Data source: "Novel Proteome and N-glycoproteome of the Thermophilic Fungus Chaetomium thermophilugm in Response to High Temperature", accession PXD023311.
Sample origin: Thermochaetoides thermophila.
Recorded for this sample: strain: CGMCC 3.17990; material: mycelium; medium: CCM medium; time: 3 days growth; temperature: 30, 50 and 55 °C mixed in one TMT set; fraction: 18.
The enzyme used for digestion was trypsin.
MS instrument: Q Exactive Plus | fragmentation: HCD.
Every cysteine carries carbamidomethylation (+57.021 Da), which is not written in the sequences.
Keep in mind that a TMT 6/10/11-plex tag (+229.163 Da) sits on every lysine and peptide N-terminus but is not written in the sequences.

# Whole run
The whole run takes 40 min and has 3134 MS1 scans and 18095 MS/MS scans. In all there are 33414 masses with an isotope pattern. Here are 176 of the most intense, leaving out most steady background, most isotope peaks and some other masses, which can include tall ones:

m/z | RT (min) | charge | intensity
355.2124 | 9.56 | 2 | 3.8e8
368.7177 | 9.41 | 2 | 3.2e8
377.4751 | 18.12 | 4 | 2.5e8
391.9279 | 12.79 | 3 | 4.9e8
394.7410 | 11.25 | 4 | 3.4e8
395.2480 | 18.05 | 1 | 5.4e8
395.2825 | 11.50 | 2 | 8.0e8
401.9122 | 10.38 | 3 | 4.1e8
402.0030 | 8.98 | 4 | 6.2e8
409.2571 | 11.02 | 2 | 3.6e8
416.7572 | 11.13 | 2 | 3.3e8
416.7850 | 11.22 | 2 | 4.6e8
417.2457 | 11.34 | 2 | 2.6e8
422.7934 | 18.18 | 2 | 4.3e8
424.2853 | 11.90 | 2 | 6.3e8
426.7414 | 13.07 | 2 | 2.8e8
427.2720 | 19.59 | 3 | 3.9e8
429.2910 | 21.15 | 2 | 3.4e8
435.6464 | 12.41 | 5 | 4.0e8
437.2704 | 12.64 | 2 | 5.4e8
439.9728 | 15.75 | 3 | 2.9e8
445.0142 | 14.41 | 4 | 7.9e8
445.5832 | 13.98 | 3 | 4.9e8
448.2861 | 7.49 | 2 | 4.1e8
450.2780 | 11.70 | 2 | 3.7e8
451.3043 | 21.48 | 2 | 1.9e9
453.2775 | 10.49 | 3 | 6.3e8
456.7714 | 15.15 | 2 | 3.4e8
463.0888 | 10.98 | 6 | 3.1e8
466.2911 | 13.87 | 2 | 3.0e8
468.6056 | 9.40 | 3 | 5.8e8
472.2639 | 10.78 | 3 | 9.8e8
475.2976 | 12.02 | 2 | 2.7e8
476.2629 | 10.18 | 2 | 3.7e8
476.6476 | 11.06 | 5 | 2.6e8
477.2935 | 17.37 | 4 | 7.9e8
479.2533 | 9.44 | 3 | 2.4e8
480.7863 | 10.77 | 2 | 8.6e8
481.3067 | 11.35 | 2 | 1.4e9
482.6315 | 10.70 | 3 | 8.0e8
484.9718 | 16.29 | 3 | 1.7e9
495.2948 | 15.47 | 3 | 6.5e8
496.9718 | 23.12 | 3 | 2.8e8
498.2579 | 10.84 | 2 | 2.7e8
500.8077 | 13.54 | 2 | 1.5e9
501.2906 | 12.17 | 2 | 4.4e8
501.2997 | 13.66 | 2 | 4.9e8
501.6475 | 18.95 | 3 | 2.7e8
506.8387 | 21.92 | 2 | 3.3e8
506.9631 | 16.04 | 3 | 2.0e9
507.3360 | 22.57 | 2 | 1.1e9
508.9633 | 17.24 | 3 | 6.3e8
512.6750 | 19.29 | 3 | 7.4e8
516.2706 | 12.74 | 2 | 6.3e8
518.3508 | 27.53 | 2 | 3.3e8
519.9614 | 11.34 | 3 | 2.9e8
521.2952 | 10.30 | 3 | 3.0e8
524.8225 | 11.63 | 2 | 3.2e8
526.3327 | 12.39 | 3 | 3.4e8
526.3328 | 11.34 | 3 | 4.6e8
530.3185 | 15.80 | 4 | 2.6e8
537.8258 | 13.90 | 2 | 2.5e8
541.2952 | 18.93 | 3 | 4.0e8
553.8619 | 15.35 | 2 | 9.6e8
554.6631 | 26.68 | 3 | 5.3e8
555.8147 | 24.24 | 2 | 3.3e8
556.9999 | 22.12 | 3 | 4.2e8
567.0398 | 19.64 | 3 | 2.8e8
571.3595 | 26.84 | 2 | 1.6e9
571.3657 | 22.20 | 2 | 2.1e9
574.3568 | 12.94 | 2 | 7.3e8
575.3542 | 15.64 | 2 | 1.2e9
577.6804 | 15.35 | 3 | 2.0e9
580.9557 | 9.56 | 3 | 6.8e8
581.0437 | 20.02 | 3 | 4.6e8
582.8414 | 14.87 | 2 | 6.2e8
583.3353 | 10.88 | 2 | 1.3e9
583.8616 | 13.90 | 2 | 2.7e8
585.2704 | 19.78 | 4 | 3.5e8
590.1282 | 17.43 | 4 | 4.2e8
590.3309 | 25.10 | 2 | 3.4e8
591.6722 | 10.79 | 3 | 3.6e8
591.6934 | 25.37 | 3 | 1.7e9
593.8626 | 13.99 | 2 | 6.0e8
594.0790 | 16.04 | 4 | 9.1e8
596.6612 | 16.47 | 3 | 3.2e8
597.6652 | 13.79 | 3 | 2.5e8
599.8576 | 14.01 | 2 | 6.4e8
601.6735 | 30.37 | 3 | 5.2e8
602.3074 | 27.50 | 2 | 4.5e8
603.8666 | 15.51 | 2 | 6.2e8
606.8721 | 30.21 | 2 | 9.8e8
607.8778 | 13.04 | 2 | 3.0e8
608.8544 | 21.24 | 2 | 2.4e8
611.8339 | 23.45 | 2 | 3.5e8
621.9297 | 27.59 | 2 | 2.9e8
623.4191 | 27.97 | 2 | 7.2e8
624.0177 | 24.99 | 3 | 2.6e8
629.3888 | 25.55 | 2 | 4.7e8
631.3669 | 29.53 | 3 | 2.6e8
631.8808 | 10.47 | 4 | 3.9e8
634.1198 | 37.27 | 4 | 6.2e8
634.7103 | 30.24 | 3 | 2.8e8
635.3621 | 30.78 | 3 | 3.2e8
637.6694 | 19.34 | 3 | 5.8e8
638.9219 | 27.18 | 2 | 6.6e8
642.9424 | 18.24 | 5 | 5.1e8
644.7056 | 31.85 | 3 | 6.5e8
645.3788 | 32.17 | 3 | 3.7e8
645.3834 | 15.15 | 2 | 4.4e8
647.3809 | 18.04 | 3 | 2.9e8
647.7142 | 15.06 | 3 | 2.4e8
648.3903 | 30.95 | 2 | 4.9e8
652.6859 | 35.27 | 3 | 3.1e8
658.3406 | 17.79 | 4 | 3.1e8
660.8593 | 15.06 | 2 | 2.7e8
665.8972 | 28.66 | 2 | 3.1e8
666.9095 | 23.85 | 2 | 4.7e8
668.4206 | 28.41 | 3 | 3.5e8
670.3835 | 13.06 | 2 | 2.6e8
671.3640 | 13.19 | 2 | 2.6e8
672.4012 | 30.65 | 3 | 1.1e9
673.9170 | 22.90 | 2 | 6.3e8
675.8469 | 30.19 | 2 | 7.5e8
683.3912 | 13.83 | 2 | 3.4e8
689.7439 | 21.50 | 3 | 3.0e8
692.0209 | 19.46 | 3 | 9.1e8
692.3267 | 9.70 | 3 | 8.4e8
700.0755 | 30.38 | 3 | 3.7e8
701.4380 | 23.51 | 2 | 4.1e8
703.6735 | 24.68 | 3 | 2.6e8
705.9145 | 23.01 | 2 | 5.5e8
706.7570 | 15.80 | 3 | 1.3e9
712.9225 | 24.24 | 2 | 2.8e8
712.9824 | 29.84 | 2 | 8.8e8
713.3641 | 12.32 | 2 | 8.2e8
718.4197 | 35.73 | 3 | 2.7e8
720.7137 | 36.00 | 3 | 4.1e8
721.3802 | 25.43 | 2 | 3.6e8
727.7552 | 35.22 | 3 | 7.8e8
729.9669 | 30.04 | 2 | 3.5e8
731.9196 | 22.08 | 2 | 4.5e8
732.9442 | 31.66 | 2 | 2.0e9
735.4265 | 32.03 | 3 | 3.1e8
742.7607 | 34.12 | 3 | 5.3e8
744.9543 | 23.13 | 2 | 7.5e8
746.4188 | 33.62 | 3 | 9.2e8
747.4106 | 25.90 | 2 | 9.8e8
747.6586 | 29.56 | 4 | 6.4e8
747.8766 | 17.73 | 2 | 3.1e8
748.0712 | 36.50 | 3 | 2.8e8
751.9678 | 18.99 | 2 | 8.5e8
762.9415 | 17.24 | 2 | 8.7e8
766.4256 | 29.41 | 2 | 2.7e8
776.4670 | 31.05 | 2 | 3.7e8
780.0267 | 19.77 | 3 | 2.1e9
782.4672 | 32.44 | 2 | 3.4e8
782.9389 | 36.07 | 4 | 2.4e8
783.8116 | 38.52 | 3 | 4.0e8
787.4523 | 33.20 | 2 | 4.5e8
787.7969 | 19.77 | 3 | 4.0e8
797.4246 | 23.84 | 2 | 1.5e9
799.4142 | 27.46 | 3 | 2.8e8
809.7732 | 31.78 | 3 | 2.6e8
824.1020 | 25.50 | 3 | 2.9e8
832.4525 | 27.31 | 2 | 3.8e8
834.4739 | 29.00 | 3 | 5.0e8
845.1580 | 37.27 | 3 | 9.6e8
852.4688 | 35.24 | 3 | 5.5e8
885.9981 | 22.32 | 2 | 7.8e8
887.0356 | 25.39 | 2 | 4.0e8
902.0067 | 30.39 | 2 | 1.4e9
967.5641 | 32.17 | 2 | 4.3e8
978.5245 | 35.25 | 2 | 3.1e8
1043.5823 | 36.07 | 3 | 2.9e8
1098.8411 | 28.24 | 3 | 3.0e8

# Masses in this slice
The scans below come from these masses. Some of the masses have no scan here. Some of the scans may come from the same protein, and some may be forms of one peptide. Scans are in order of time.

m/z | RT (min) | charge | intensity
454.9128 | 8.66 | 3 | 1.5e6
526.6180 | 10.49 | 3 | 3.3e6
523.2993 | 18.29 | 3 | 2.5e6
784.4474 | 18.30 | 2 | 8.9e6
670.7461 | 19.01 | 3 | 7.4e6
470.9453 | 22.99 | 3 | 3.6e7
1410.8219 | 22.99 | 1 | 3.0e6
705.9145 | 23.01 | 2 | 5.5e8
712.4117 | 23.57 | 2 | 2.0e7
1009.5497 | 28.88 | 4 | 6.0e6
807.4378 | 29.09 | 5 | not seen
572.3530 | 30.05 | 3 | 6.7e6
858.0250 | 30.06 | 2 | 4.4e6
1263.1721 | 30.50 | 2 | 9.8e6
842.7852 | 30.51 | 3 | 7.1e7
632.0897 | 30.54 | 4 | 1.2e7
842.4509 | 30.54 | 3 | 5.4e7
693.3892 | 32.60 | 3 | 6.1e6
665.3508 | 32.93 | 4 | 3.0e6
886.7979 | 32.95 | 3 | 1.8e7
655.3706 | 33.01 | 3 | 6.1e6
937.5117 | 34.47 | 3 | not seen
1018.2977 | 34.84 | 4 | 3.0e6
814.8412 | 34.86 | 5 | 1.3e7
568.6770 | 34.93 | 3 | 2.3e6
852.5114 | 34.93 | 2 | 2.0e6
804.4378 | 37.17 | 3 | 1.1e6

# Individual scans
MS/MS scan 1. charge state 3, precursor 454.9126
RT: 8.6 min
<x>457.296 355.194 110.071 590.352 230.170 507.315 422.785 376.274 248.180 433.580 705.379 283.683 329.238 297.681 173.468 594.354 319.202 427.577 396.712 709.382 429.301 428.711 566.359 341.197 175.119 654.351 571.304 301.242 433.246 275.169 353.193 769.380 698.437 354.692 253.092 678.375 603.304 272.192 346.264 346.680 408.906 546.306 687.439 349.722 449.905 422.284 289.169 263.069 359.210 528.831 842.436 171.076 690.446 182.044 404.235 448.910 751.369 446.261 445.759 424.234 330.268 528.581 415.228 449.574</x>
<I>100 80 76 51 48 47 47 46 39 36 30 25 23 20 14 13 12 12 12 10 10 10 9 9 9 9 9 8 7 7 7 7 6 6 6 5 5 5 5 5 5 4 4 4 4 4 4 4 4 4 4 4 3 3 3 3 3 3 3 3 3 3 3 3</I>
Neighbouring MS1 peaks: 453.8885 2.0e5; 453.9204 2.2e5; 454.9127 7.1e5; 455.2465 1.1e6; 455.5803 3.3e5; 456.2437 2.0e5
Proposed sequence: VQHDM[Oxidation]MK
ID confidence: high, 99%
Protein: Methyltransferase domain-containing protein (CTHT_0030420, G0S3S1, Chaetomium thermophilum)
Fragment ions: 376.274 y(1); 507.315 y(2); 654.351 y(3); 769.380 y(4); 329.238 b(1); 457.296 b(2); 594.354 b(3); 297.681 b(3)^2+; 709.382 b(4); 355.194 b(4)^2+; 428.711 b(5)^2+; 590.352 y(3)-CH4SO; 705.379 y(4)-CH4SO; 751.369 y(4)-H2O; 842.436 y(5)-CH4SO; 289.169 b(3)-NH3^2+; 346.680 b(4)-NH3^2+; 301.242 a(1); 429.301 a(2); 566.359 a(3); 433.580 prec-CH4SO^3+; 448.910 prec-H2O^3+; 253.092 int(HD); 263.069 int(DM[Oxidation]); 110.071 immonium H; 230.170 cleaved tag

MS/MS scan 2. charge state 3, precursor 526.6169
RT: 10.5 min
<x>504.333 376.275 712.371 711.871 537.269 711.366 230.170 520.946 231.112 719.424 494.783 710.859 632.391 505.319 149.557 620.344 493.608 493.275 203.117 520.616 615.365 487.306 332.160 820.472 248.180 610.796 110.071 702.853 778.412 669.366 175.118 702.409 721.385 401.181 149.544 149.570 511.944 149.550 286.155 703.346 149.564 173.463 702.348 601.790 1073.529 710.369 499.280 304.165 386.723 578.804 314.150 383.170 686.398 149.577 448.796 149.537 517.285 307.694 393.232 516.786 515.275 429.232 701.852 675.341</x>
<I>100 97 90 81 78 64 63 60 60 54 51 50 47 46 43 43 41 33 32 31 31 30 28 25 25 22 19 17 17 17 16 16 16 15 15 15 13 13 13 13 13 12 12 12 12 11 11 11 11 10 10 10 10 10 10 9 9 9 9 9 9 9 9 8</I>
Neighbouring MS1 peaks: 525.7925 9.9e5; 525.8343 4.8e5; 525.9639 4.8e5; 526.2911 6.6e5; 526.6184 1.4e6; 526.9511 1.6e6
Proposed sequence: RWNNGTDEK
ID confidence: high, 99%
Protein: ATP synthase subunit alpha (CTHT_0073120, G0SHR7, Chaetomium thermophilum)
Fragment ions: 376.275 y(1); 505.319 y(2); 620.344 y(3); 721.385 y(4); 778.412 y(5); 686.398 b(3); 429.232 b(5)^2+; 1073.529 b(7); 537.269 b(7)^2+; 601.790 b(8)^2+; 487.306 y(2)-H2O; 669.366 b(3)-NH3; 520.616 prec-H2O^3+; 520.946 prec-NH3^3+; 230.170 cleaved tag

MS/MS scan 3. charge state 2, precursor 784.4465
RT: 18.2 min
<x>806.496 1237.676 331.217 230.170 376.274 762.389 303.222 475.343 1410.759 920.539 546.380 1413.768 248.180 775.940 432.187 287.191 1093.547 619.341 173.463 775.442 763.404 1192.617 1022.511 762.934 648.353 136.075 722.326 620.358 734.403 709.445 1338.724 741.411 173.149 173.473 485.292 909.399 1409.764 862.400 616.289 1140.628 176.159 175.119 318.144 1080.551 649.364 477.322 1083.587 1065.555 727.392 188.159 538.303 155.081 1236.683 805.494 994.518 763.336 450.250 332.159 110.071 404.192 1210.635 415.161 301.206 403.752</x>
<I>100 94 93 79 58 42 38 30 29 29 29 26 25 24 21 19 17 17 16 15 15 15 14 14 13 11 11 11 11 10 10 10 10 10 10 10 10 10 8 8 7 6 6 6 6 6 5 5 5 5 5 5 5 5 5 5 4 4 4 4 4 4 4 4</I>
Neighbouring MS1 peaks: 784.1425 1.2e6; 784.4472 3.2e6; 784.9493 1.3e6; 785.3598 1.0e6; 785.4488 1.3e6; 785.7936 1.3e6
Proposed sequence: TPGYNPYAVK
ID confidence: high, 99%
Protein: Peroxin-7 (CTHT_0033090, G0S5I6, Chaetomium thermophilum)
Fragment ions: 376.274 y(1); 475.343 y(2); 546.380 y(3); 709.445 y(4); 806.496 y(5); 403.752 y(5)^2+; 920.539 y(6); 1140.628 y(8); 1237.676 y(9); 619.341 y(9)^2+; 331.217 b(1); 485.292 b(3); 648.353 b(4); 762.389 b(5); 1022.511 b(7); 1093.547 b(8); 1192.617 b(9); 303.222 a(1); 620.358 a(4); 734.403 a(5); 994.518 a(7); 1065.555 a(8); 775.442 prec-H2O^2+; 775.940 prec-NH3^2+; 155.081 int(PG); 318.144 int(PGY); 332.159 int(PYA); 432.187 int(PGYN); 136.075 immonium Y; 230.170 cleaved tag

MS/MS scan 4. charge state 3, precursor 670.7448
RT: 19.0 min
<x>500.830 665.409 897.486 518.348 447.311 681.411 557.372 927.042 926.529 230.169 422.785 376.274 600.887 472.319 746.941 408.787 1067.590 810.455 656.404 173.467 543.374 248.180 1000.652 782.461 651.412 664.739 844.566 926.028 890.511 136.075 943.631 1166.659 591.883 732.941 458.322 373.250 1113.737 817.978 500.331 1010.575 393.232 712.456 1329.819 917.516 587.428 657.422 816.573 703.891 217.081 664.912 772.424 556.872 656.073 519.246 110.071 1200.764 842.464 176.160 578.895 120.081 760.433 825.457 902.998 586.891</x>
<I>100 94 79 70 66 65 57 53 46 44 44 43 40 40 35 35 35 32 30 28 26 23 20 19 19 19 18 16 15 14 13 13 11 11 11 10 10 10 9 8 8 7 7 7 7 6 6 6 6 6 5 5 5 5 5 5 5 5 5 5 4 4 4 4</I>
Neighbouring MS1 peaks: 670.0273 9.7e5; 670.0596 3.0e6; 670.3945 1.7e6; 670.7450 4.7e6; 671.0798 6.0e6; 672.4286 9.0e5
Proposed sequence: KTGVVGISEYAAK
ID confidence: high, 99%
Protein: Glycine cleavage system H protein (CTHT_0027810, G0S787, Chaetomium thermophilum)
Fragment ions: 376.274 y(1); 447.311 y(2); 518.348 y(3); 681.411 y(4); 810.455 y(5); 897.486 y(6); 1010.575 y(7); 1067.590 y(8); 1166.659 y(9); 587.428 b(1); 373.250 b(3)^2+; 844.566 b(4); 422.785 b(4)^2+; 943.631 b(5); 472.319 b(5)^2+; 1000.652 b(6); 500.830 b(6)^2+; 1113.737 b(7); 557.372 b(7)^2+; 1200.764 b(8); 600.887 b(8)^2+; 1329.819 b(9); 665.409 b(9)^2+; 746.941 b(10)^2+; 782.461 b(11)^2+; 817.978 b(12)^2+; 703.891 y(12)-NH3^2+; 591.883 b(8)-H2O^2+; 656.404 b(9)-H2O^2+; 816.573 a(4); 664.739 prec-H2O^3+; 217.081 int(SE); 136.075 immonium Y; 230.169 cleaved tag

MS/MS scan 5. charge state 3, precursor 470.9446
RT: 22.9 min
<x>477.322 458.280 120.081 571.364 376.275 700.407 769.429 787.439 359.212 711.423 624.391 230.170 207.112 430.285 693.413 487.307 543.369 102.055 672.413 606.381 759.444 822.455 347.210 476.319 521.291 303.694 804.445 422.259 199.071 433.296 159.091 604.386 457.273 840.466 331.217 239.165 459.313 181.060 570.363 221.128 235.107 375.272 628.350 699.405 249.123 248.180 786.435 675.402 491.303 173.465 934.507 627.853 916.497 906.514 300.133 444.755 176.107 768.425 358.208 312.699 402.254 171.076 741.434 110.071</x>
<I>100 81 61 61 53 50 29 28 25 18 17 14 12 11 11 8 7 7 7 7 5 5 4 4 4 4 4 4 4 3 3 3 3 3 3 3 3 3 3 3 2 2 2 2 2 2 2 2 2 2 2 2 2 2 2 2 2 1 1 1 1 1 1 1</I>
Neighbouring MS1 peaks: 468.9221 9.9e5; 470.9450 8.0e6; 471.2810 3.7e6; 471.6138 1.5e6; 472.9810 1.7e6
Proposed sequence: EVIESFTK
ID confidence: high, 99%
Protein: ATP synthase subunit alpha (CTHT_0073120, G0SHR7, Chaetomium thermophilum)
Fragment ions: 376.275 y(1); 477.322 y(2); 239.165 y(2)^2+; 624.391 y(3); 312.699 y(3)^2+; 711.423 y(4); 840.466 y(5); 359.212 b(1); 458.280 b(2); 571.364 b(3); 700.407 b(4); 787.439 b(5); 934.507 b(6); 459.313 y(2)-H2O; 606.381 y(3)-H2O; 303.694 y(3)-H2O^2+; 693.413 y(4)-H2O; 347.210 y(4)-H2O^2+; 822.455 y(5)-H2O; 769.429 b(5)-H2O; 916.497 b(6)-H2O; 331.217 a(1); 430.285 a(2); 543.369 a(3); 672.413 a(4); 759.444 a(5); 906.514 a(6); 207.112 int(SF-CO); 221.128 int(FT-CO); 235.107 int(SF); 249.123 int(FT); 102.055 immonium E; 120.081 immonium F; 230.170 cleaved tag

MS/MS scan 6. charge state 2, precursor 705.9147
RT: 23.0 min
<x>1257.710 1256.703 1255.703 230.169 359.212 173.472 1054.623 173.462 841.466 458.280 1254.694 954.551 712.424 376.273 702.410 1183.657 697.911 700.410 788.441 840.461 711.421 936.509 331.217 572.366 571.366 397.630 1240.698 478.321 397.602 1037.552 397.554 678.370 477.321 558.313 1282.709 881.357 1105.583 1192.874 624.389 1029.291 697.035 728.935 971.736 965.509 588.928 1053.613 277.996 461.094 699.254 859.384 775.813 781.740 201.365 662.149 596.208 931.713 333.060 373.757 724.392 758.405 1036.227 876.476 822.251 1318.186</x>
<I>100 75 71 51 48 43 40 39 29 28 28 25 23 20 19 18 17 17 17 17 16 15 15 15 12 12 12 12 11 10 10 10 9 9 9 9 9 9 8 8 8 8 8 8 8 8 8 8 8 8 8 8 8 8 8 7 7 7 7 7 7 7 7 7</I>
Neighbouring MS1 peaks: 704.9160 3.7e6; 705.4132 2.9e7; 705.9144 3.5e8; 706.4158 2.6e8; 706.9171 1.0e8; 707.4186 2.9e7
The same neutral mass as scan 5, at another charge and at about the same time. Shared peaks include that scan's b(2), b(3), b(4), y(1), y(2), y(3), y(4) and y(5).
Proposed sequence: EVIESFTK
ID confidence: high, 99%
Protein: ATP synthase subunit alpha (CTHT_0073120, G0SHR7, Chaetomium thermophilum)
Fragment ions: 376.273 y(1); 477.321 y(2); 624.389 y(3); 711.421 y(4); 840.461 y(5); 359.212 b(1); 458.280 b(2); 571.366 b(3); 700.410 b(4); 936.509 y(6)-NH3; 331.217 a(1); 230.169 cleaved tag

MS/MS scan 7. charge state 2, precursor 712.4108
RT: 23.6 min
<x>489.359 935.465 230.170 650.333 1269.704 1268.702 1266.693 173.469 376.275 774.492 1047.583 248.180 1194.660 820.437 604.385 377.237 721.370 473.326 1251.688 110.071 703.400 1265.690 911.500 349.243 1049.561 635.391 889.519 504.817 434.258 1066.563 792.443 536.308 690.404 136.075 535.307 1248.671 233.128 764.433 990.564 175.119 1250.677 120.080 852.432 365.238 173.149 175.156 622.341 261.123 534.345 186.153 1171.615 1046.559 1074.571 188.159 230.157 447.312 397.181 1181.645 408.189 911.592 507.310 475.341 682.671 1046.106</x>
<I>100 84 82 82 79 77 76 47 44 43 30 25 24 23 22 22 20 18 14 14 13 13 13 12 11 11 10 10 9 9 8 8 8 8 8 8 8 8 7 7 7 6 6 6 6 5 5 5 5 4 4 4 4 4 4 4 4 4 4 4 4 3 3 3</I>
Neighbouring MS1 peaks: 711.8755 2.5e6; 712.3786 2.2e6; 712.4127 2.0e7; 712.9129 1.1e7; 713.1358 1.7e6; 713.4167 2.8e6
Proposed sequence: no reliable match

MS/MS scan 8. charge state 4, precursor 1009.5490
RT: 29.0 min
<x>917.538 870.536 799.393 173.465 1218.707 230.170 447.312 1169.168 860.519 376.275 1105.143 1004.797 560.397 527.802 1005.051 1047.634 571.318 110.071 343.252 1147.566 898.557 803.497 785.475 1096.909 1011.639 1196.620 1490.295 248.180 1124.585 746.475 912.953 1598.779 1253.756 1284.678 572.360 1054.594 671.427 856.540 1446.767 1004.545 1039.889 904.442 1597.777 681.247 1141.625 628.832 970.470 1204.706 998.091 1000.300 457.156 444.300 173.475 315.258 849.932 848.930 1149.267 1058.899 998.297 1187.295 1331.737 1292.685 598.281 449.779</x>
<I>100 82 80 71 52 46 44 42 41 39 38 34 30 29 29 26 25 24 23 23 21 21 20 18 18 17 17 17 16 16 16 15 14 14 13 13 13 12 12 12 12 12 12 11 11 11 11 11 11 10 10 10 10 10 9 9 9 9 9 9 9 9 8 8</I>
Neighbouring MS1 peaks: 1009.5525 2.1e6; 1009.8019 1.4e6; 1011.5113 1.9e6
Proposed sequence: ITQVNLLLEEKPGTVN[Deamidated]QVPEDDSHGGGWIAK via the M+2 peak
ID confidence: fairly high, 90%
Protein: Glycine cleavage system H protein (CTHT_0027810, G0S787, Chaetomium thermophilum)
Fragment ions: 376.275 y(1); 447.312 y(2); 560.397 y(3); 746.475 y(4); 803.497 y(5); 860.519 y(6); 917.538 y(7); 1054.594 y(8); 527.802 y(8)^2+; 1141.625 y(9); 571.318 y(9)^2+; 628.832 y(10)^2+; 1597.777 y(13); 799.393 y(13)^2+; 848.930 y(14)^2+; 912.953 y(15)^2+; 970.470 y(16)^2+; 1147.566 y(20)^2+; 343.252 b(1); 444.300 b(2); 572.360 b(3); 671.427 b(4); 785.475 b(5); 898.557 b(6); 1011.639 b(7); 1253.756 b(9); 870.536 b(11)^2+; 998.091 b(14)^2+; 1047.634 b(15)^2+; 1105.143 b(16)^2+; 1169.168 b(17)^2+; 1218.707 b(18)^2+; 1446.767 b(22)^2+; 1490.295 b(23)^2+; 904.442 y(15)-NH3^2+; 315.258 a(1); 1004.545 prec-H2O^4+; 1004.797 prec-NH3^4+; 457.156 int(PEDD); 598.281 int(PGTVN[Deamidated]Q); 681.247 int(PEDDSH); 110.071 immonium H; 230.170 cleaved tag; 1005.051 prec-NH3^4+ isotope; 1598.779 y(13) isotope

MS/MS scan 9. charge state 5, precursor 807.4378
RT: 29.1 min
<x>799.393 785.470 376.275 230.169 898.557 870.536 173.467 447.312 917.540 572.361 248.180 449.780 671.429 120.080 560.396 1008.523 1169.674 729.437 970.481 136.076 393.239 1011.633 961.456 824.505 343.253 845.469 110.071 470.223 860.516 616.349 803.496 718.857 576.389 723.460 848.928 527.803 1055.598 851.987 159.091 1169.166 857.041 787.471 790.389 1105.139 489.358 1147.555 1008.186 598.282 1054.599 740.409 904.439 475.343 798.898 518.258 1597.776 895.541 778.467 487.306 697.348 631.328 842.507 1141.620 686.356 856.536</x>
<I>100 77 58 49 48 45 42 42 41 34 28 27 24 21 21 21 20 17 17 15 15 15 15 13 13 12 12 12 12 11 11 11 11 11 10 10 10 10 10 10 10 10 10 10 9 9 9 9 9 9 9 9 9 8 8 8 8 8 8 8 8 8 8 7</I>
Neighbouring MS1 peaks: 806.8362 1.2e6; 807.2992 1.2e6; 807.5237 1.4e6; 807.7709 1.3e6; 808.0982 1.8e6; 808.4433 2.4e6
Proposed sequence: ITQVNLLLEEKPGTVN[Deamidated]QVPEDDSHGGGWIAK
ID confidence: fairly high, 90%
Next best: ITQVNLLLEEKPGTVNQ[Deamidated]VPEDDSHGGGWIAK, very low, 5%
Localization is not certain.
Protein: Glycine cleavage system H protein (CTHT_0027810, G0S787, Chaetomium thermophilum)
Fragment ions (first sequence): 376.275 y(1); 447.312 y(2); 560.396 y(3); 803.496 y(5); 860.516 y(6); 917.540 y(7); 1054.599 y(8); 527.803 y(8)^2+; 1141.620 y(9); 1597.776 y(13); 799.393 y(13)^2+; 848.928 y(14)^2+; 1147.555 y(20)^2+; 1008.186 y(24)^3+; 343.253 b(1); 572.361 b(3); 671.429 b(4); 785.470 b(5); 898.557 b(6); 1011.633 b(7); 870.536 b(11)^2+; 1105.139 b(16)^2+; 1169.166 b(17)^2+; 790.389 y(13)-H2O^2+; 904.439 y(15)-NH3^2+; 961.456 y(16)-H2O^2+; 470.223 int(PGTVN[Deamidated]); 487.306 int(EK); 598.282 int(PGTVN[Deamidated]Q); 616.349 int(EEK); 729.437 int(LEEK); 110.071 immonium H; 159.091 immonium W; 230.169 cleaved tag; 1008.523 y(24)^3+ isotope; 1055.598 y(8) isotope; 1169.674 b(17)^2+ isotope

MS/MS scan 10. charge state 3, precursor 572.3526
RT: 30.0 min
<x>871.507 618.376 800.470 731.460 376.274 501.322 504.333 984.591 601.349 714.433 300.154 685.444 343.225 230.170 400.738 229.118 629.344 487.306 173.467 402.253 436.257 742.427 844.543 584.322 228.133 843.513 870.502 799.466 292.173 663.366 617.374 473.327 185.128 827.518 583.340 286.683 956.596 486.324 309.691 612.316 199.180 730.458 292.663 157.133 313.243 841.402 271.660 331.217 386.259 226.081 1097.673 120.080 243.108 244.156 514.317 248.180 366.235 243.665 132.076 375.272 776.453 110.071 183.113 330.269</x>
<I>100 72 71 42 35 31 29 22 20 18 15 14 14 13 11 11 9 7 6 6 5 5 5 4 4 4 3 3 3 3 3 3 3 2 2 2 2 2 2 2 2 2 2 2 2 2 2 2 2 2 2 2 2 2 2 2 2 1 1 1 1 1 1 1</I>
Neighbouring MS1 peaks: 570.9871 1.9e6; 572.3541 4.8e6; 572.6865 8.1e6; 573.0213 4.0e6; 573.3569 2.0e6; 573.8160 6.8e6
Proposed sequence: TAVALDAILNQK
ID confidence: high, 99%
Protein: ATP synthase subunit alpha (CTHT_0073120, G0SHR7, Chaetomium thermophilum)
Fragment ions: 376.274 y(1); 504.333 y(2); 618.376 y(3); 309.691 y(3)^2+; 731.460 y(4); 366.235 y(4)^2+; 844.543 y(5); 331.217 b(1); 402.253 b(2); 501.322 b(3); 685.444 b(5); 800.470 b(6); 871.507 b(7); 984.591 b(8); 1097.673 b(9); 486.324 y(2)-H2O; 487.306 y(2)-NH3; 244.156 y(2)-NH3^2+; 601.349 y(3)-NH3; 714.433 y(4)-NH3; 827.518 y(5)-NH3; 473.327 a(3); 843.513 a(7); 956.596 a(8); 157.133 int(AL-CO); 185.128 int(AL); 228.133 int(LN); 229.118 int(LD); 243.108 int(NQ); 300.154 int(ALD); 230.170 cleaved tag

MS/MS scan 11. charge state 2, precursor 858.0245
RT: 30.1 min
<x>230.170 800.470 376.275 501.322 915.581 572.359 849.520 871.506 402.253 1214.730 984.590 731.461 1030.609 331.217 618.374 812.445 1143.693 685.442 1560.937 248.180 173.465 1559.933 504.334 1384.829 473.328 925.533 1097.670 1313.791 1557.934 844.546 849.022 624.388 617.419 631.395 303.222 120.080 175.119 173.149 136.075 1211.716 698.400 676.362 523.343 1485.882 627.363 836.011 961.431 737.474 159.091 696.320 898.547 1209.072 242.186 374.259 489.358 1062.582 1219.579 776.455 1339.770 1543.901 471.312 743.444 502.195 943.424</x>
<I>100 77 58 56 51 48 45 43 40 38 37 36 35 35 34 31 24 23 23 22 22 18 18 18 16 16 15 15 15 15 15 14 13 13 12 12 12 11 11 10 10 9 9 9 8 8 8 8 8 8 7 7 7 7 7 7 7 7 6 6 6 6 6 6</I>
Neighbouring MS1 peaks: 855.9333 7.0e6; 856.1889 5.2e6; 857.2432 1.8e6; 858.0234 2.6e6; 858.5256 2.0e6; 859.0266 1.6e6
The same neutral mass as scan 10, in a different charge state and at about the same time. Recurring here: scan 10's b(7), b(8), b(9), y(1), y(2), y(3), y(4) and y(5).
Proposed sequence: TAVALDAILNQK
ID confidence: high, 99%
Protein: ATP synthase subunit alpha (CTHT_0073120, G0SHR7, Chaetomium thermophilum)
Fragment ions: 376.275 y(1); 504.334 y(2); 618.374 y(3); 731.461 y(4); 844.546 y(5); 915.581 y(6); 1030.609 y(7); 1143.693 y(8); 1214.730 y(9); 1313.791 y(10); 1384.829 y(11); 331.217 b(1); 402.253 b(2); 501.322 b(3); 572.359 b(4); 685.442 b(5); 800.470 b(6); 871.506 b(7); 984.590 b(8); 1097.670 b(9); 1211.716 b(10); 1339.770 b(11); 898.547 y(6)-NH3; 303.222 a(1); 374.259 a(2); 473.328 a(3); 849.022 prec-H2O^2+; 849.520 prec-NH3^2+; 230.170 cleaved tag

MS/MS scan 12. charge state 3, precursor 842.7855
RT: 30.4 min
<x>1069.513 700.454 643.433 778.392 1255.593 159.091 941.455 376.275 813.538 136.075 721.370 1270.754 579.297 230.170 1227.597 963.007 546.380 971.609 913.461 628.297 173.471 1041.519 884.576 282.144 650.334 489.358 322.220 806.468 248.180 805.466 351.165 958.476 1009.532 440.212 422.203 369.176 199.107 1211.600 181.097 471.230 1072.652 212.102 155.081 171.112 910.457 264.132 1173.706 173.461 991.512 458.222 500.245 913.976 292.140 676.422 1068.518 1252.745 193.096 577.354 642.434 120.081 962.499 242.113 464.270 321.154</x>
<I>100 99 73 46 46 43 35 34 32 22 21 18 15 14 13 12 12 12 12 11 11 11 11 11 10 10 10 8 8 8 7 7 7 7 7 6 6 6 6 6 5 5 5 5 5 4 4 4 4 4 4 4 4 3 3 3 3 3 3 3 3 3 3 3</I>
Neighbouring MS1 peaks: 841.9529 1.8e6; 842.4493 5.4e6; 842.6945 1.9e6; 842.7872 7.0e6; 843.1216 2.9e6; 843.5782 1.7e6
Proposed sequence: FSDAAGYQWPTTSALGPGIK via the M+1 peak
ID confidence: high, 99%
Protein: Glucose-6-phosphate 1-dehydrogenase (CTHT_0057650, G0SCL4, Chaetomium thermophilum)
Fragment ions: 376.275 y(1); 489.358 y(2); 546.380 y(3); 643.433 y(4); 322.220 y(4)^2+; 700.454 y(5); 813.538 y(6); 884.576 y(7); 971.609 y(8); 1072.652 y(9); 1173.706 y(10); 1270.754 y(11); 464.270 b(2); 579.297 b(3); 650.334 b(4); 721.370 b(5); 778.392 b(6); 941.455 b(7); 1069.513 b(8); 1255.593 b(9); 1252.745 y(11)-H2O; 913.461 a(7); 1041.519 a(8); 1227.597 a(9); 155.081 int(GP); 171.112 int(LG); 181.097 int(PT-H2O); 199.107 int(PT); 212.102 int(GPG); 458.222 int(PTTSA); 120.081 immonium F; 136.075 immonium Y; 159.091 immonium W; 230.170 cleaved tag

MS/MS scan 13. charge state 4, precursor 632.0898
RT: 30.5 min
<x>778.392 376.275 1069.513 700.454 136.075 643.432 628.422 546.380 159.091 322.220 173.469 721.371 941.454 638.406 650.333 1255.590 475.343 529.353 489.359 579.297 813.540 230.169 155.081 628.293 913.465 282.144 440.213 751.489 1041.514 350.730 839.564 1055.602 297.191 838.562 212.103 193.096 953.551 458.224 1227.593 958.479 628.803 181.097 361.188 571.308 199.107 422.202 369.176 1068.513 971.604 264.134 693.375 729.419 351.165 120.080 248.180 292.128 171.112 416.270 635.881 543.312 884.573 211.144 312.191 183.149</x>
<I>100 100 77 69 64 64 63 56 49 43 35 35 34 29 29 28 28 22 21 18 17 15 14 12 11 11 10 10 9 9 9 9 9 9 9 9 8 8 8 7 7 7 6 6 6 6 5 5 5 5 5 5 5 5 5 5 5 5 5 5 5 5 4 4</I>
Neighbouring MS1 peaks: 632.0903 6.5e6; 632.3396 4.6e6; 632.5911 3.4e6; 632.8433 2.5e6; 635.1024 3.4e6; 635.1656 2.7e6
Proposed sequence: FSDAAGYQWPTTSALGPGIK
ID confidence: high, 99%
Protein: Glucose-6-phosphate 1-dehydrogenase (CTHT_0057650, G0SCL4, Chaetomium thermophilum)
Fragment ions: 376.275 y(1); 489.359 y(2); 546.380 y(3); 643.432 y(4); 322.220 y(4)^2+; 700.454 y(5); 350.730 y(5)^2+; 813.540 y(6); 884.573 y(7); 971.604 y(8); 635.881 y(11)^2+; 579.297 b(3); 650.333 b(4); 721.371 b(5); 778.392 b(6); 941.454 b(7); 1069.513 b(8); 1255.590 b(9); 529.353 y(3)-NH3; 693.375 a(5); 913.465 a(7); 1041.514 a(8); 1227.593 a(9); 155.081 int(GP); 171.112 int(LG); 181.097 int(PT-H2O); 199.107 int(PT); 212.103 int(GPG); 264.134 int(YQ-CO); 292.128 int(YQ); 458.224 int(PTTSA); 571.308 int(PTTSAL); 120.080 immonium F; 136.075 immonium Y; 159.091 immonium W; 230.169 cleaved tag

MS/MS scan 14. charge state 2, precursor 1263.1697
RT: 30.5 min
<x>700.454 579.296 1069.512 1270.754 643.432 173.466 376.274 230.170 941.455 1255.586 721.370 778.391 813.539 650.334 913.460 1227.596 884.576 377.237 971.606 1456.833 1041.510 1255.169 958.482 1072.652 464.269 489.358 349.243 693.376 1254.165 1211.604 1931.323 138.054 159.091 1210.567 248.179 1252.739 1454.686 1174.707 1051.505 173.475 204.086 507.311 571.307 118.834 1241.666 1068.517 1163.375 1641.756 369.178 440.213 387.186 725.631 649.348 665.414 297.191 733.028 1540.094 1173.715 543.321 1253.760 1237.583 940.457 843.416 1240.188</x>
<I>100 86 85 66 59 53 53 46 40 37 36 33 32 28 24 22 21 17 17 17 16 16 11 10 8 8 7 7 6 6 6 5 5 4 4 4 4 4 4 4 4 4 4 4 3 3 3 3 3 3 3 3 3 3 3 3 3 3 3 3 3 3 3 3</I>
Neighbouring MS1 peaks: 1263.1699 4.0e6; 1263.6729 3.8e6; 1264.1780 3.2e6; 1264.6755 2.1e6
The same neutral mass as scan 13, at another charge and at about the same time. The peaks in common include that scan's b(9), y(1), y(2), y(4), y(5), y(6), y(7) and y(8).
Proposed sequence: FSDAAGYQWPTTSALGPGIK
ID confidence: high, 99%
Protein: Glucose-6-phosphate 1-dehydrogenase (CTHT_0057650, G0SCL4, Chaetomium thermophilum)
Fragment ions: 376.274 y(1); 489.358 y(2); 643.432 y(4); 700.454 y(5); 813.539 y(6); 884.576 y(7); 971.606 y(8); 1072.652 y(9); 1270.754 y(11); 1456.833 y(12); 377.237 b(1); 464.269 b(2); 579.296 b(3); 650.334 b(4); 721.370 b(5); 778.391 b(6); 941.455 b(7); 1069.512 b(8); 1255.586 b(9); 1252.739 y(11)-H2O; 1051.505 b(8)-H2O; 1237.583 b(9)-H2O; 349.243 a(1); 693.376 a(5); 913.460 a(7); 1227.596 a(9); 1254.165 prec-H2O^2+; 387.186 int(PTTS); 571.307 int(PTTSAL); 159.091 immonium W; 230.170 cleaved tag

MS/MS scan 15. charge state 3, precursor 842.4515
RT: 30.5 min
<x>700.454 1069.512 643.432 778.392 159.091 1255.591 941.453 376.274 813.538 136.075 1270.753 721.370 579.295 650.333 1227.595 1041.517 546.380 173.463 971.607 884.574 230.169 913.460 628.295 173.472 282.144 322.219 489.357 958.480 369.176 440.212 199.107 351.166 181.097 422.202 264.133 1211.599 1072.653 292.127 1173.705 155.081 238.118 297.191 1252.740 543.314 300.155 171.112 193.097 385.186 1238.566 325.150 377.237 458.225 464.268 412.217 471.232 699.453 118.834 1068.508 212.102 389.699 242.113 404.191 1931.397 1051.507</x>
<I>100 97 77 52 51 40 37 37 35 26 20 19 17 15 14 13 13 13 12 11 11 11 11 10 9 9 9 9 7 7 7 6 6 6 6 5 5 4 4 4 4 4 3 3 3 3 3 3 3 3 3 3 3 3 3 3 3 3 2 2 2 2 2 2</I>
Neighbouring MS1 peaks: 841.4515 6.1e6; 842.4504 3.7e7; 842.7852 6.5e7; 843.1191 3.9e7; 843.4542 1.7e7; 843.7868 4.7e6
Same neutral mass as scan 13, in a different charge state and at about the same time. Recurring here: that scan's y(2), y(3), y(4), y(4)^2+, y(5), y(6), y(7) and y(8).
Proposed sequence: FSDAAGYQWPTTSALGPGIK
ID confidence: high, 99%
Protein: Glucose-6-phosphate 1-dehydrogenase (CTHT_0057650, G0SCL4, Chaetomium thermophilum)
Fragment ions: 376.274 y(1); 489.357 y(2); 546.380 y(3); 643.432 y(4); 322.219 y(4)^2+; 700.454 y(5); 813.538 y(6); 884.574 y(7); 971.607 y(8); 1072.653 y(9); 1173.705 y(10); 1270.753 y(11); 377.237 b(1); 464.268 b(2); 579.295 b(3); 650.333 b(4); 721.370 b(5); 778.392 b(6); 941.453 b(7); 1069.512 b(8); 1255.591 b(9); 1252.740 y(11)-H2O; 1051.507 b(8)-H2O; 1238.566 b(9)-NH3; 913.460 a(7); 1041.517 a(8); 1227.595 a(9); 155.081 int(GP); 171.112 int(LG); 181.097 int(PT-H2O); 199.107 int(PT); 212.102 int(GPG); 264.133 int(YQ-CO); 282.144 int(PTT-H2O); 292.127 int(YQ); 300.155 int(PTT); 385.186 int(WPT); 458.225 int(PTTSA); 136.075 immonium Y; 159.091 immonium W; 230.169 cleaved tag

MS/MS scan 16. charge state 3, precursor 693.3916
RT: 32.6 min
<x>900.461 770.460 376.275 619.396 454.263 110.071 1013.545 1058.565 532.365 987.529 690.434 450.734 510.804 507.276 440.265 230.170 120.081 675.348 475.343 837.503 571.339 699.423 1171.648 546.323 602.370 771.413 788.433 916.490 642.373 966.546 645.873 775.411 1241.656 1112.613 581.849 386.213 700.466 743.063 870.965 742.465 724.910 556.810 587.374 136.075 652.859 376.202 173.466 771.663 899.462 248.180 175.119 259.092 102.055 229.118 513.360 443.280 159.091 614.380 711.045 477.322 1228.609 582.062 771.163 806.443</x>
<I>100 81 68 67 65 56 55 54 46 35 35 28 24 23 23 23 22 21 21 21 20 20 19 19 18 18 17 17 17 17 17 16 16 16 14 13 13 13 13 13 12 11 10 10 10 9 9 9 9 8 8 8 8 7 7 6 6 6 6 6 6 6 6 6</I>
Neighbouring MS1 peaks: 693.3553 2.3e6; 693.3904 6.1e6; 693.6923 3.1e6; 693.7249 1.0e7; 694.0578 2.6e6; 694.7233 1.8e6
Proposed sequence: NVQAEELVEFASGVK
ID confidence: high, 99%
Protein: ATP synthase subunit alpha (CTHT_0073120, G0SHR7, Chaetomium thermophilum)
Fragment ions: 376.275 y(1); 475.343 y(2); 532.365 y(3); 619.396 y(4); 690.434 y(5); 837.503 y(6); 966.546 y(7); 443.280 b(2); 571.339 b(3); 642.373 b(4); 771.413 b(5); 900.461 b(6); 1013.545 b(7); 1112.613 b(8); 1241.656 b(9); 602.370 y(4)-NH3; 614.380 a(4); 229.118 int(VE); 259.092 int(EE); 102.055 immonium E; 120.081 immonium F; 230.170 cleaved tag

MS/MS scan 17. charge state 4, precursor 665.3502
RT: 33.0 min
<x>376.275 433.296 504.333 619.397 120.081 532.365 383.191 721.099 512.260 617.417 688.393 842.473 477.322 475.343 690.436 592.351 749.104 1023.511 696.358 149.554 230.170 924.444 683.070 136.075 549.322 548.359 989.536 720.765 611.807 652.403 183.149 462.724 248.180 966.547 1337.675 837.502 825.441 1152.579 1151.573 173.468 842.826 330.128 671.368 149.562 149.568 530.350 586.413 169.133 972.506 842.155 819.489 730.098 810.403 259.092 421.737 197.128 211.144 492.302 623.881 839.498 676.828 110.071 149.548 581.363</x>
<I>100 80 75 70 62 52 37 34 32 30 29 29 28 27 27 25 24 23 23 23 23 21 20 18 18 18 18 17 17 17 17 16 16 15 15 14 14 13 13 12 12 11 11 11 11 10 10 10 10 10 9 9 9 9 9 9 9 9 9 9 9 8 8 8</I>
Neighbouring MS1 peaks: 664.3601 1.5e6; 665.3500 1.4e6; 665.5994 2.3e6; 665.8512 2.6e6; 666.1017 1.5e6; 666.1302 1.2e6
Relative to scan 16, this peptide measures about 580.22 Da heavier. Shared peaks include that scan's y(1), y(2), y(3), y(4), y(5), y(6) and y(7). Moved by the same mass: that scan's b(2) to 1023.511 (b(7) here), b(3) to 1151.573 (b(8) here).
Proposed sequence: VYGM[Oxidation]NNVQAEELVEFASGVK
ID confidence: high, 99%
Protein: ATP synthase subunit alpha (CTHT_0073120, G0SHR7, Chaetomium thermophilum)
Fragment ions: 376.275 y(1); 475.343 y(2); 532.365 y(3); 619.397 y(4); 690.436 y(5); 837.502 y(6); 966.547 y(7); 492.302 b(2); 549.322 b(3); 696.358 b(4); 810.403 b(5); 924.444 b(6); 1023.511 b(7); 1151.573 b(8); 819.489 y(6)-H2O; 330.128 int(AEE); 120.081 immonium F; 136.075 immonium Y; 230.170 cleaved tag; 1152.579 b(8) isotope

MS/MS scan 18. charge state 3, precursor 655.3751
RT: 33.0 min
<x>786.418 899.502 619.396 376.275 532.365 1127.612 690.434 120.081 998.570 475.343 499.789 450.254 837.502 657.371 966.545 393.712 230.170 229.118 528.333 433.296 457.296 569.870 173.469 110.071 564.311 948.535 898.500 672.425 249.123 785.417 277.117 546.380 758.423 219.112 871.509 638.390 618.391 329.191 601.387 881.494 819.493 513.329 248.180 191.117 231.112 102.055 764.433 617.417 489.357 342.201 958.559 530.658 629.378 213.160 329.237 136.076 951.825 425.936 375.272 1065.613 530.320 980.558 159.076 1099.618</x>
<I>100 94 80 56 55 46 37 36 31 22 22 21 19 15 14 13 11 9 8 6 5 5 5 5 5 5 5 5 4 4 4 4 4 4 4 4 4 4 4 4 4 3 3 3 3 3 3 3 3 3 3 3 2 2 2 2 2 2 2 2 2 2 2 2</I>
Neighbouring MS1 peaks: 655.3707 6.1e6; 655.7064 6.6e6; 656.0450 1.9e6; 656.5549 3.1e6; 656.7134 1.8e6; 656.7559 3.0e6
Compared with scan 16, the neutral mass is about 114.05 Da lighter. Recurring here: that scan's y(1), y(2), y(3), y(4), y(5), y(6) and y(7). Shifted by that mass: scan 16's b(2) to 329.237 (b(1) here), b(3) to 457.296 (b(2) here), b(4) to 528.333 (b(3) here), b(5) to 657.371 (b(4) here), b(6) to 786.418 (b(5) here).
Proposed sequence: VQAEELVEFASGVK
ID confidence: high, 99%
Protein: ATP synthase subunit alpha (CTHT_0073120, G0SHR7, Chaetomium thermophilum)
Fragment ions: 376.275 y(1); 475.343 y(2); 532.365 y(3); 619.396 y(4); 690.434 y(5); 837.502 y(6); 966.545 y(7); 1065.613 y(8); 329.237 b(1); 457.296 b(2); 528.333 b(3); 657.371 b(4); 786.418 b(5); 899.502 b(6); 998.570 b(7); 1127.612 b(8); 601.387 y(4)-H2O; 672.425 y(5)-H2O; 819.493 y(6)-H2O; 948.535 y(7)-H2O; 881.494 b(6)-H2O; 980.558 b(7)-H2O; 629.378 a(4); 758.423 a(5); 871.509 a(6); 1099.618 a(8); 159.076 int(AS); 191.117 int(FA-CO); 213.160 int(LV); 219.112 int(FA); 229.118 int(VE); 249.123 int(EF-CO); 277.117 int(EF); 342.201 int(ELV); 102.055 immonium E; 120.081 immonium F; 230.170 cleaved tag

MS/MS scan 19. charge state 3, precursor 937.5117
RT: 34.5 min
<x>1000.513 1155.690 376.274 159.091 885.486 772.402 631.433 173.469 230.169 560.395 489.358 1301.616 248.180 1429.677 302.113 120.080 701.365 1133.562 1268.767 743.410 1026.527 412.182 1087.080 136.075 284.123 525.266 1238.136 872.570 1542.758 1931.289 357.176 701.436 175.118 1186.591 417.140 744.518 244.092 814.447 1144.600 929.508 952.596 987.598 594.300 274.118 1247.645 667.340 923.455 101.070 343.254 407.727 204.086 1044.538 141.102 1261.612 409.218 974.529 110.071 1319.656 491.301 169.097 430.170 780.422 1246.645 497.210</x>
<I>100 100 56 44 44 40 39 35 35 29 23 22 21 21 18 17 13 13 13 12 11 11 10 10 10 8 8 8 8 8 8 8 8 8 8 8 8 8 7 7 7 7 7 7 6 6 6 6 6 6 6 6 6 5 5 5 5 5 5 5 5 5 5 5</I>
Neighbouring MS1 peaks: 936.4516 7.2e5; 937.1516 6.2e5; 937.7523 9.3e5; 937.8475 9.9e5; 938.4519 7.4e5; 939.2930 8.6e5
Proposed sequence: LDENALDWDQIIPADQLAAIK
ID confidence: high, 99%
Protein: Uncharacterized protein (CTHT_0059890, G0SEW0, Chaetomium thermophilum)
Fragment ions: 376.274 y(1); 489.358 y(2); 560.395 y(3); 631.433 y(4); 744.518 y(5); 872.570 y(6); 987.598 y(7); 1155.690 y(9); 1268.767 y(10); 343.254 b(1); 701.365 b(4); 772.402 b(5); 885.486 b(6); 1000.513 b(7); 1186.591 b(8); 1301.616 b(9); 1429.677 b(10); 1542.758 b(11); 141.102 int(PA-CO); 169.097 int(PA); 244.092 int(EN); 274.118 int(DW-CO); 284.123 int(PAD); 302.113 int(DW); 357.176 int(DQI); 412.182 int(PADQ); 417.140 int(DWD); 430.170 int(WDQ); 525.266 int(PADQL); 101.070 immonium Q; 159.091 immonium W; 230.169 cleaved tag

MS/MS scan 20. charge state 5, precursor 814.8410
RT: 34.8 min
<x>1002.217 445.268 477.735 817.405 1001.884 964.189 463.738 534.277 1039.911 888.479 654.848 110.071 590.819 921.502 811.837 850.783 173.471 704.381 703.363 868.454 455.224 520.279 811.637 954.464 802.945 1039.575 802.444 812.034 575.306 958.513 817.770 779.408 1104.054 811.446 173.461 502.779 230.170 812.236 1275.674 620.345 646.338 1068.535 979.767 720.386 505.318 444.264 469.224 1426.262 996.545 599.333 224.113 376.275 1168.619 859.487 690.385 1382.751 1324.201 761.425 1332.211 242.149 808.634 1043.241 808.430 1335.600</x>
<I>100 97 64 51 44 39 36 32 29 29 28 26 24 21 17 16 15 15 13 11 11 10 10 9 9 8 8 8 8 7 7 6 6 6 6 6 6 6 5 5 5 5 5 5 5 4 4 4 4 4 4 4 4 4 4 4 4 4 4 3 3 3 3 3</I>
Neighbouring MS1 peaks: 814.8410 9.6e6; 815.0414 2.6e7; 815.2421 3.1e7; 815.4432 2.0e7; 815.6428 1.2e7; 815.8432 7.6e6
Proposed sequence: DVMQNHLLQVLTLLAMERPISFSAEDIRDEK
ID confidence: high, 99%
Protein: Glucose-6-phosphate 1-dehydrogenase (CTHT_0057650, G0SCL4, Chaetomium thermophilum)
Fragment ions: 376.275 y(1); 505.318 y(2); 620.345 y(3); 445.268 y(5)^2+; 502.779 y(6)^2+; 646.338 y(9)^2+; 868.454 y(13)^2+; 779.408 y(18)^3+; 1275.674 y(20)^2+; 850.783 y(20)^3+; 1332.211 y(21)^2+; 888.479 y(21)^3+; 921.502 y(22)^3+; 964.189 y(23)^3+; 1001.884 y(24)^3+; 1039.575 y(25)^3+; 444.264 b(2); 575.306 b(3); 703.363 b(4); 817.405 b(5); 954.464 b(6); 477.735 b(6)^2+; 534.277 b(7)^2+; 590.819 b(8)^2+; 654.848 b(9)^2+; 704.381 b(10)^2+; 811.446 b(12)^2+; 469.224 b(6)-NH3^2+; 802.444 b(12)-H2O^2+; 242.149 int(LQ); 110.071 immonium H; 230.170 cleaved tag; 802.945 b(12)-H2O^2+ isotope; 1002.217 y(24)^3+ isotope; 1039.911 y(25)^3+ isotope

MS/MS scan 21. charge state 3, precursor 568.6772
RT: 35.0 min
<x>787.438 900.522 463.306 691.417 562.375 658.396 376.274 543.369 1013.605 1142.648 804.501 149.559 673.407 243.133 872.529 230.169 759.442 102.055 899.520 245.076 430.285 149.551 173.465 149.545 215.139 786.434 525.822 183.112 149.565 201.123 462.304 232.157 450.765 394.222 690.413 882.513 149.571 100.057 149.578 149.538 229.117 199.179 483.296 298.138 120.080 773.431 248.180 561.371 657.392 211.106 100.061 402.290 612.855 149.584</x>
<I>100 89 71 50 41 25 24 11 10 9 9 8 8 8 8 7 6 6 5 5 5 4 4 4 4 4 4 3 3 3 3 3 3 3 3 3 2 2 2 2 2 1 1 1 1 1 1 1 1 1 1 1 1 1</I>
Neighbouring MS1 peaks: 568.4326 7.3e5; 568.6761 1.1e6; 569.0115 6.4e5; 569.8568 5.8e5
Proposed sequence: SIIDELIEVSK
ID confidence: high, 99%
Protein: Uncharacterized protein (CTHT_0059890, G0SEW0, Chaetomium thermophilum)
Fragment ions: 376.274 y(1); 463.306 y(2); 232.157 y(2)^2+; 562.375 y(3); 691.417 y(4); 804.501 y(5); 430.285 b(2); 543.369 b(3); 658.396 b(4); 787.438 b(5); 900.522 b(6); 1013.605 b(7); 1142.648 b(8); 673.407 y(4)-H2O; 882.513 b(6)-H2O; 402.290 a(2); 759.442 a(5); 872.529 a(6); 201.123 int(ID-CO); 215.139 int(EL-CO); 229.117 int(ID); 243.133 int(EL); 245.076 int(DE); 102.055 immonium E; 230.169 cleaved tag

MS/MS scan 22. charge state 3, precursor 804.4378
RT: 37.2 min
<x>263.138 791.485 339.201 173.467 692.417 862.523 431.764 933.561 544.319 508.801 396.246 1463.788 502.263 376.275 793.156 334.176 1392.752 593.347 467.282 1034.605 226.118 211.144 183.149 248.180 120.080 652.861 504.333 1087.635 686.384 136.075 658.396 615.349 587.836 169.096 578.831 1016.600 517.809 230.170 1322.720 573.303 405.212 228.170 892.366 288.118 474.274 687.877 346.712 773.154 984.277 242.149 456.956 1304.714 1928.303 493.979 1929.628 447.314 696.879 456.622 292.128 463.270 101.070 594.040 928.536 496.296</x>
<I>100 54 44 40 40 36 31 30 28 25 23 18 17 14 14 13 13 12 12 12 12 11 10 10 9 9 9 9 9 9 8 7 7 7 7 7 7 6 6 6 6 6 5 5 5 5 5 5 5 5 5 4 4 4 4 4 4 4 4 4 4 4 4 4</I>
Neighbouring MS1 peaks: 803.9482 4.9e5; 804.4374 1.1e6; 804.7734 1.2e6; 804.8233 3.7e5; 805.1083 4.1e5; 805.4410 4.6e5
Proposed sequence: YSIVVAATASEAAPLQYIAPF
ID confidence: high, 99%
Protein: ATP synthase subunit alpha (CTHT_0073120, G0SHR7, Chaetomium thermophilum)
Fragment ions: 263.138 y(2); 334.176 y(3); 593.347 b(3); 692.417 b(4); 791.485 b(5); 862.523 b(6); 933.561 b(7); 1034.605 b(8); 1392.752 b(12); 1463.788 b(13); 1016.600 b(8)-H2O; 1087.635 b(9)-H2O; 169.096 int(AP); 183.149 int(PL-CO); 211.144 int(PL); 242.149 int(LQ); 288.118 int(ASE); 292.128 int(QY); 339.201 int(PLQ); 405.212 int(LQY); 502.263 int(PLQY); 615.349 int(PLQYI); 686.384 int(PLQYIA); 101.070 immonium Q; 120.080 immonium F; 136.075 immonium Y; 230.170 cleaved tag

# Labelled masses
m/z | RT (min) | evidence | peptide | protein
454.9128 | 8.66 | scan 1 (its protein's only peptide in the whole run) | VQHDM[Oxidation]MK | Methyltransferase domain-containing protein (G0S3S1) (rests on one peptide)
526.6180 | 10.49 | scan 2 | RWNNGTDEK | ATP synthase subunit alpha (G0SHR7)
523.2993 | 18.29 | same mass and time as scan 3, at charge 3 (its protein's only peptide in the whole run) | TPGYNPYAVK | Peroxin-7 (G0S5I6) (rests on one peptide)
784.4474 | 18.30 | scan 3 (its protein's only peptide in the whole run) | TPGYNPYAVK | Peroxin-7 (G0S5I6) (rests on one peptide)
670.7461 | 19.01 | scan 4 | KTGVVGISEYAAK | Glycine cleavage system H protein (G0S787)
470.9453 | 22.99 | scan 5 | EVIESFTK | ATP synthase subunit alpha (G0SHR7)
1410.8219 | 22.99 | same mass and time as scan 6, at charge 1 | EVIESFTK | ATP synthase subunit alpha (G0SHR7)
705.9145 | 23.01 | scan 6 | EVIESFTK | ATP synthase subunit alpha (G0SHR7)
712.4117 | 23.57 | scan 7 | unassigned | -
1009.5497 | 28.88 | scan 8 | ITQVNLLLEEKPGTVN[Deamidated]QVPEDDSHGGGWIAK via the M+2 peak | Glycine cleavage system H protein (G0S787)
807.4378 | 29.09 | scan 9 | ITQVNLLLEEKPGTVN[Deamidated]QVPEDDSHGGGWIAK (site uncertain) | Glycine cleavage system H protein (G0S787)
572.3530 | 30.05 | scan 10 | TAVALDAILNQK | ATP synthase subunit alpha (G0SHR7)
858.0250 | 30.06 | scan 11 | TAVALDAILNQK | ATP synthase subunit alpha (G0SHR7)
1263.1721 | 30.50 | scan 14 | FSDAAGYQWPTTSALGPGIK | Glucose-6-phosphate 1-dehydrogenase (G0SCL4)
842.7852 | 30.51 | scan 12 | FSDAAGYQWPTTSALGPGIK via the M+1 peak | Glucose-6-phosphate 1-dehydrogenase (G0SCL4)
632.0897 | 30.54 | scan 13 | FSDAAGYQWPTTSALGPGIK | Glucose-6-phosphate 1-dehydrogenase (G0SCL4)
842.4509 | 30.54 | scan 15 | FSDAAGYQWPTTSALGPGIK | Glucose-6-phosphate 1-dehydrogenase (G0SCL4)
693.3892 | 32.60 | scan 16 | NVQAEELVEFASGVK | ATP synthase subunit alpha (G0SHR7)
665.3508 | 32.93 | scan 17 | VYGM[Oxidation]NNVQAEELVEFASGVK | ATP synthase subunit alpha (G0SHR7)
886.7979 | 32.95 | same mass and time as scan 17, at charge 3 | VYGM[Oxidation]NNVQAEELVEFASGVK | ATP synthase subunit alpha (G0SHR7)
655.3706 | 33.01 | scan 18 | VQAEELVEFASGVK | ATP synthase subunit alpha (G0SHR7)
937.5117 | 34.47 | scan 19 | LDENALDWDQIIPADQLAAIK | Uncharacterized protein (G0SEW0)
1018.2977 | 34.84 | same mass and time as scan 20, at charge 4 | DVMQNHLLQVLTLLAMERPISFSAEDIRDEK | Glucose-6-phosphate 1-dehydrogenase (G0SCL4)
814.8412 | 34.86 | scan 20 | DVMQNHLLQVLTLLAMERPISFSAEDIRDEK | Glucose-6-phosphate 1-dehydrogenase (G0SCL4)
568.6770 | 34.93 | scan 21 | SIIDELIEVSK | Uncharacterized protein (G0SEW0)
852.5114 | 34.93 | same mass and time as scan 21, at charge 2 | SIIDELIEVSK | Uncharacterized protein (G0SEW0)
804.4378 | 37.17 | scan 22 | YSIVVAATASEAAPLQYIAPF | ATP synthase subunit alpha (G0SHR7)

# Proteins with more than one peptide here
- Scans 2, 5, 6, 10, 11, 16, 17, 18 and 22: 7 peptides of ATP synthase subunit alpha (CTHT_0073120, G0SHR7, Chaetomium thermophilum). These scans cover residues 82-101, 217-237, 269-289 and 540-547 of its 552 residues.
- Scans 4, 8 and 9: 2 peptides of Glycine cleavage system H protein (CTHT_0027810, G0S787, Chaetomium thermophilum). These scans cover residues 58-70 and 113-143 of its 173 residues.
- Scans 12, 13, 14, 15 and 20: 2 peptides of Glucose-6-phosphate 1-dehydrogenase (CTHT_0057650, G0SCL4, Chaetomium thermophilum). These scans cover residues 245-275 and 487-506 of its 576 residues.
- Scans 19 and 21: 2 peptides of Uncharacterized protein (CTHT_0059890, G0SEW0, Chaetomium thermophilum). These scans cover residues 1045-1065 and 1173-1183 of its 1722 residues.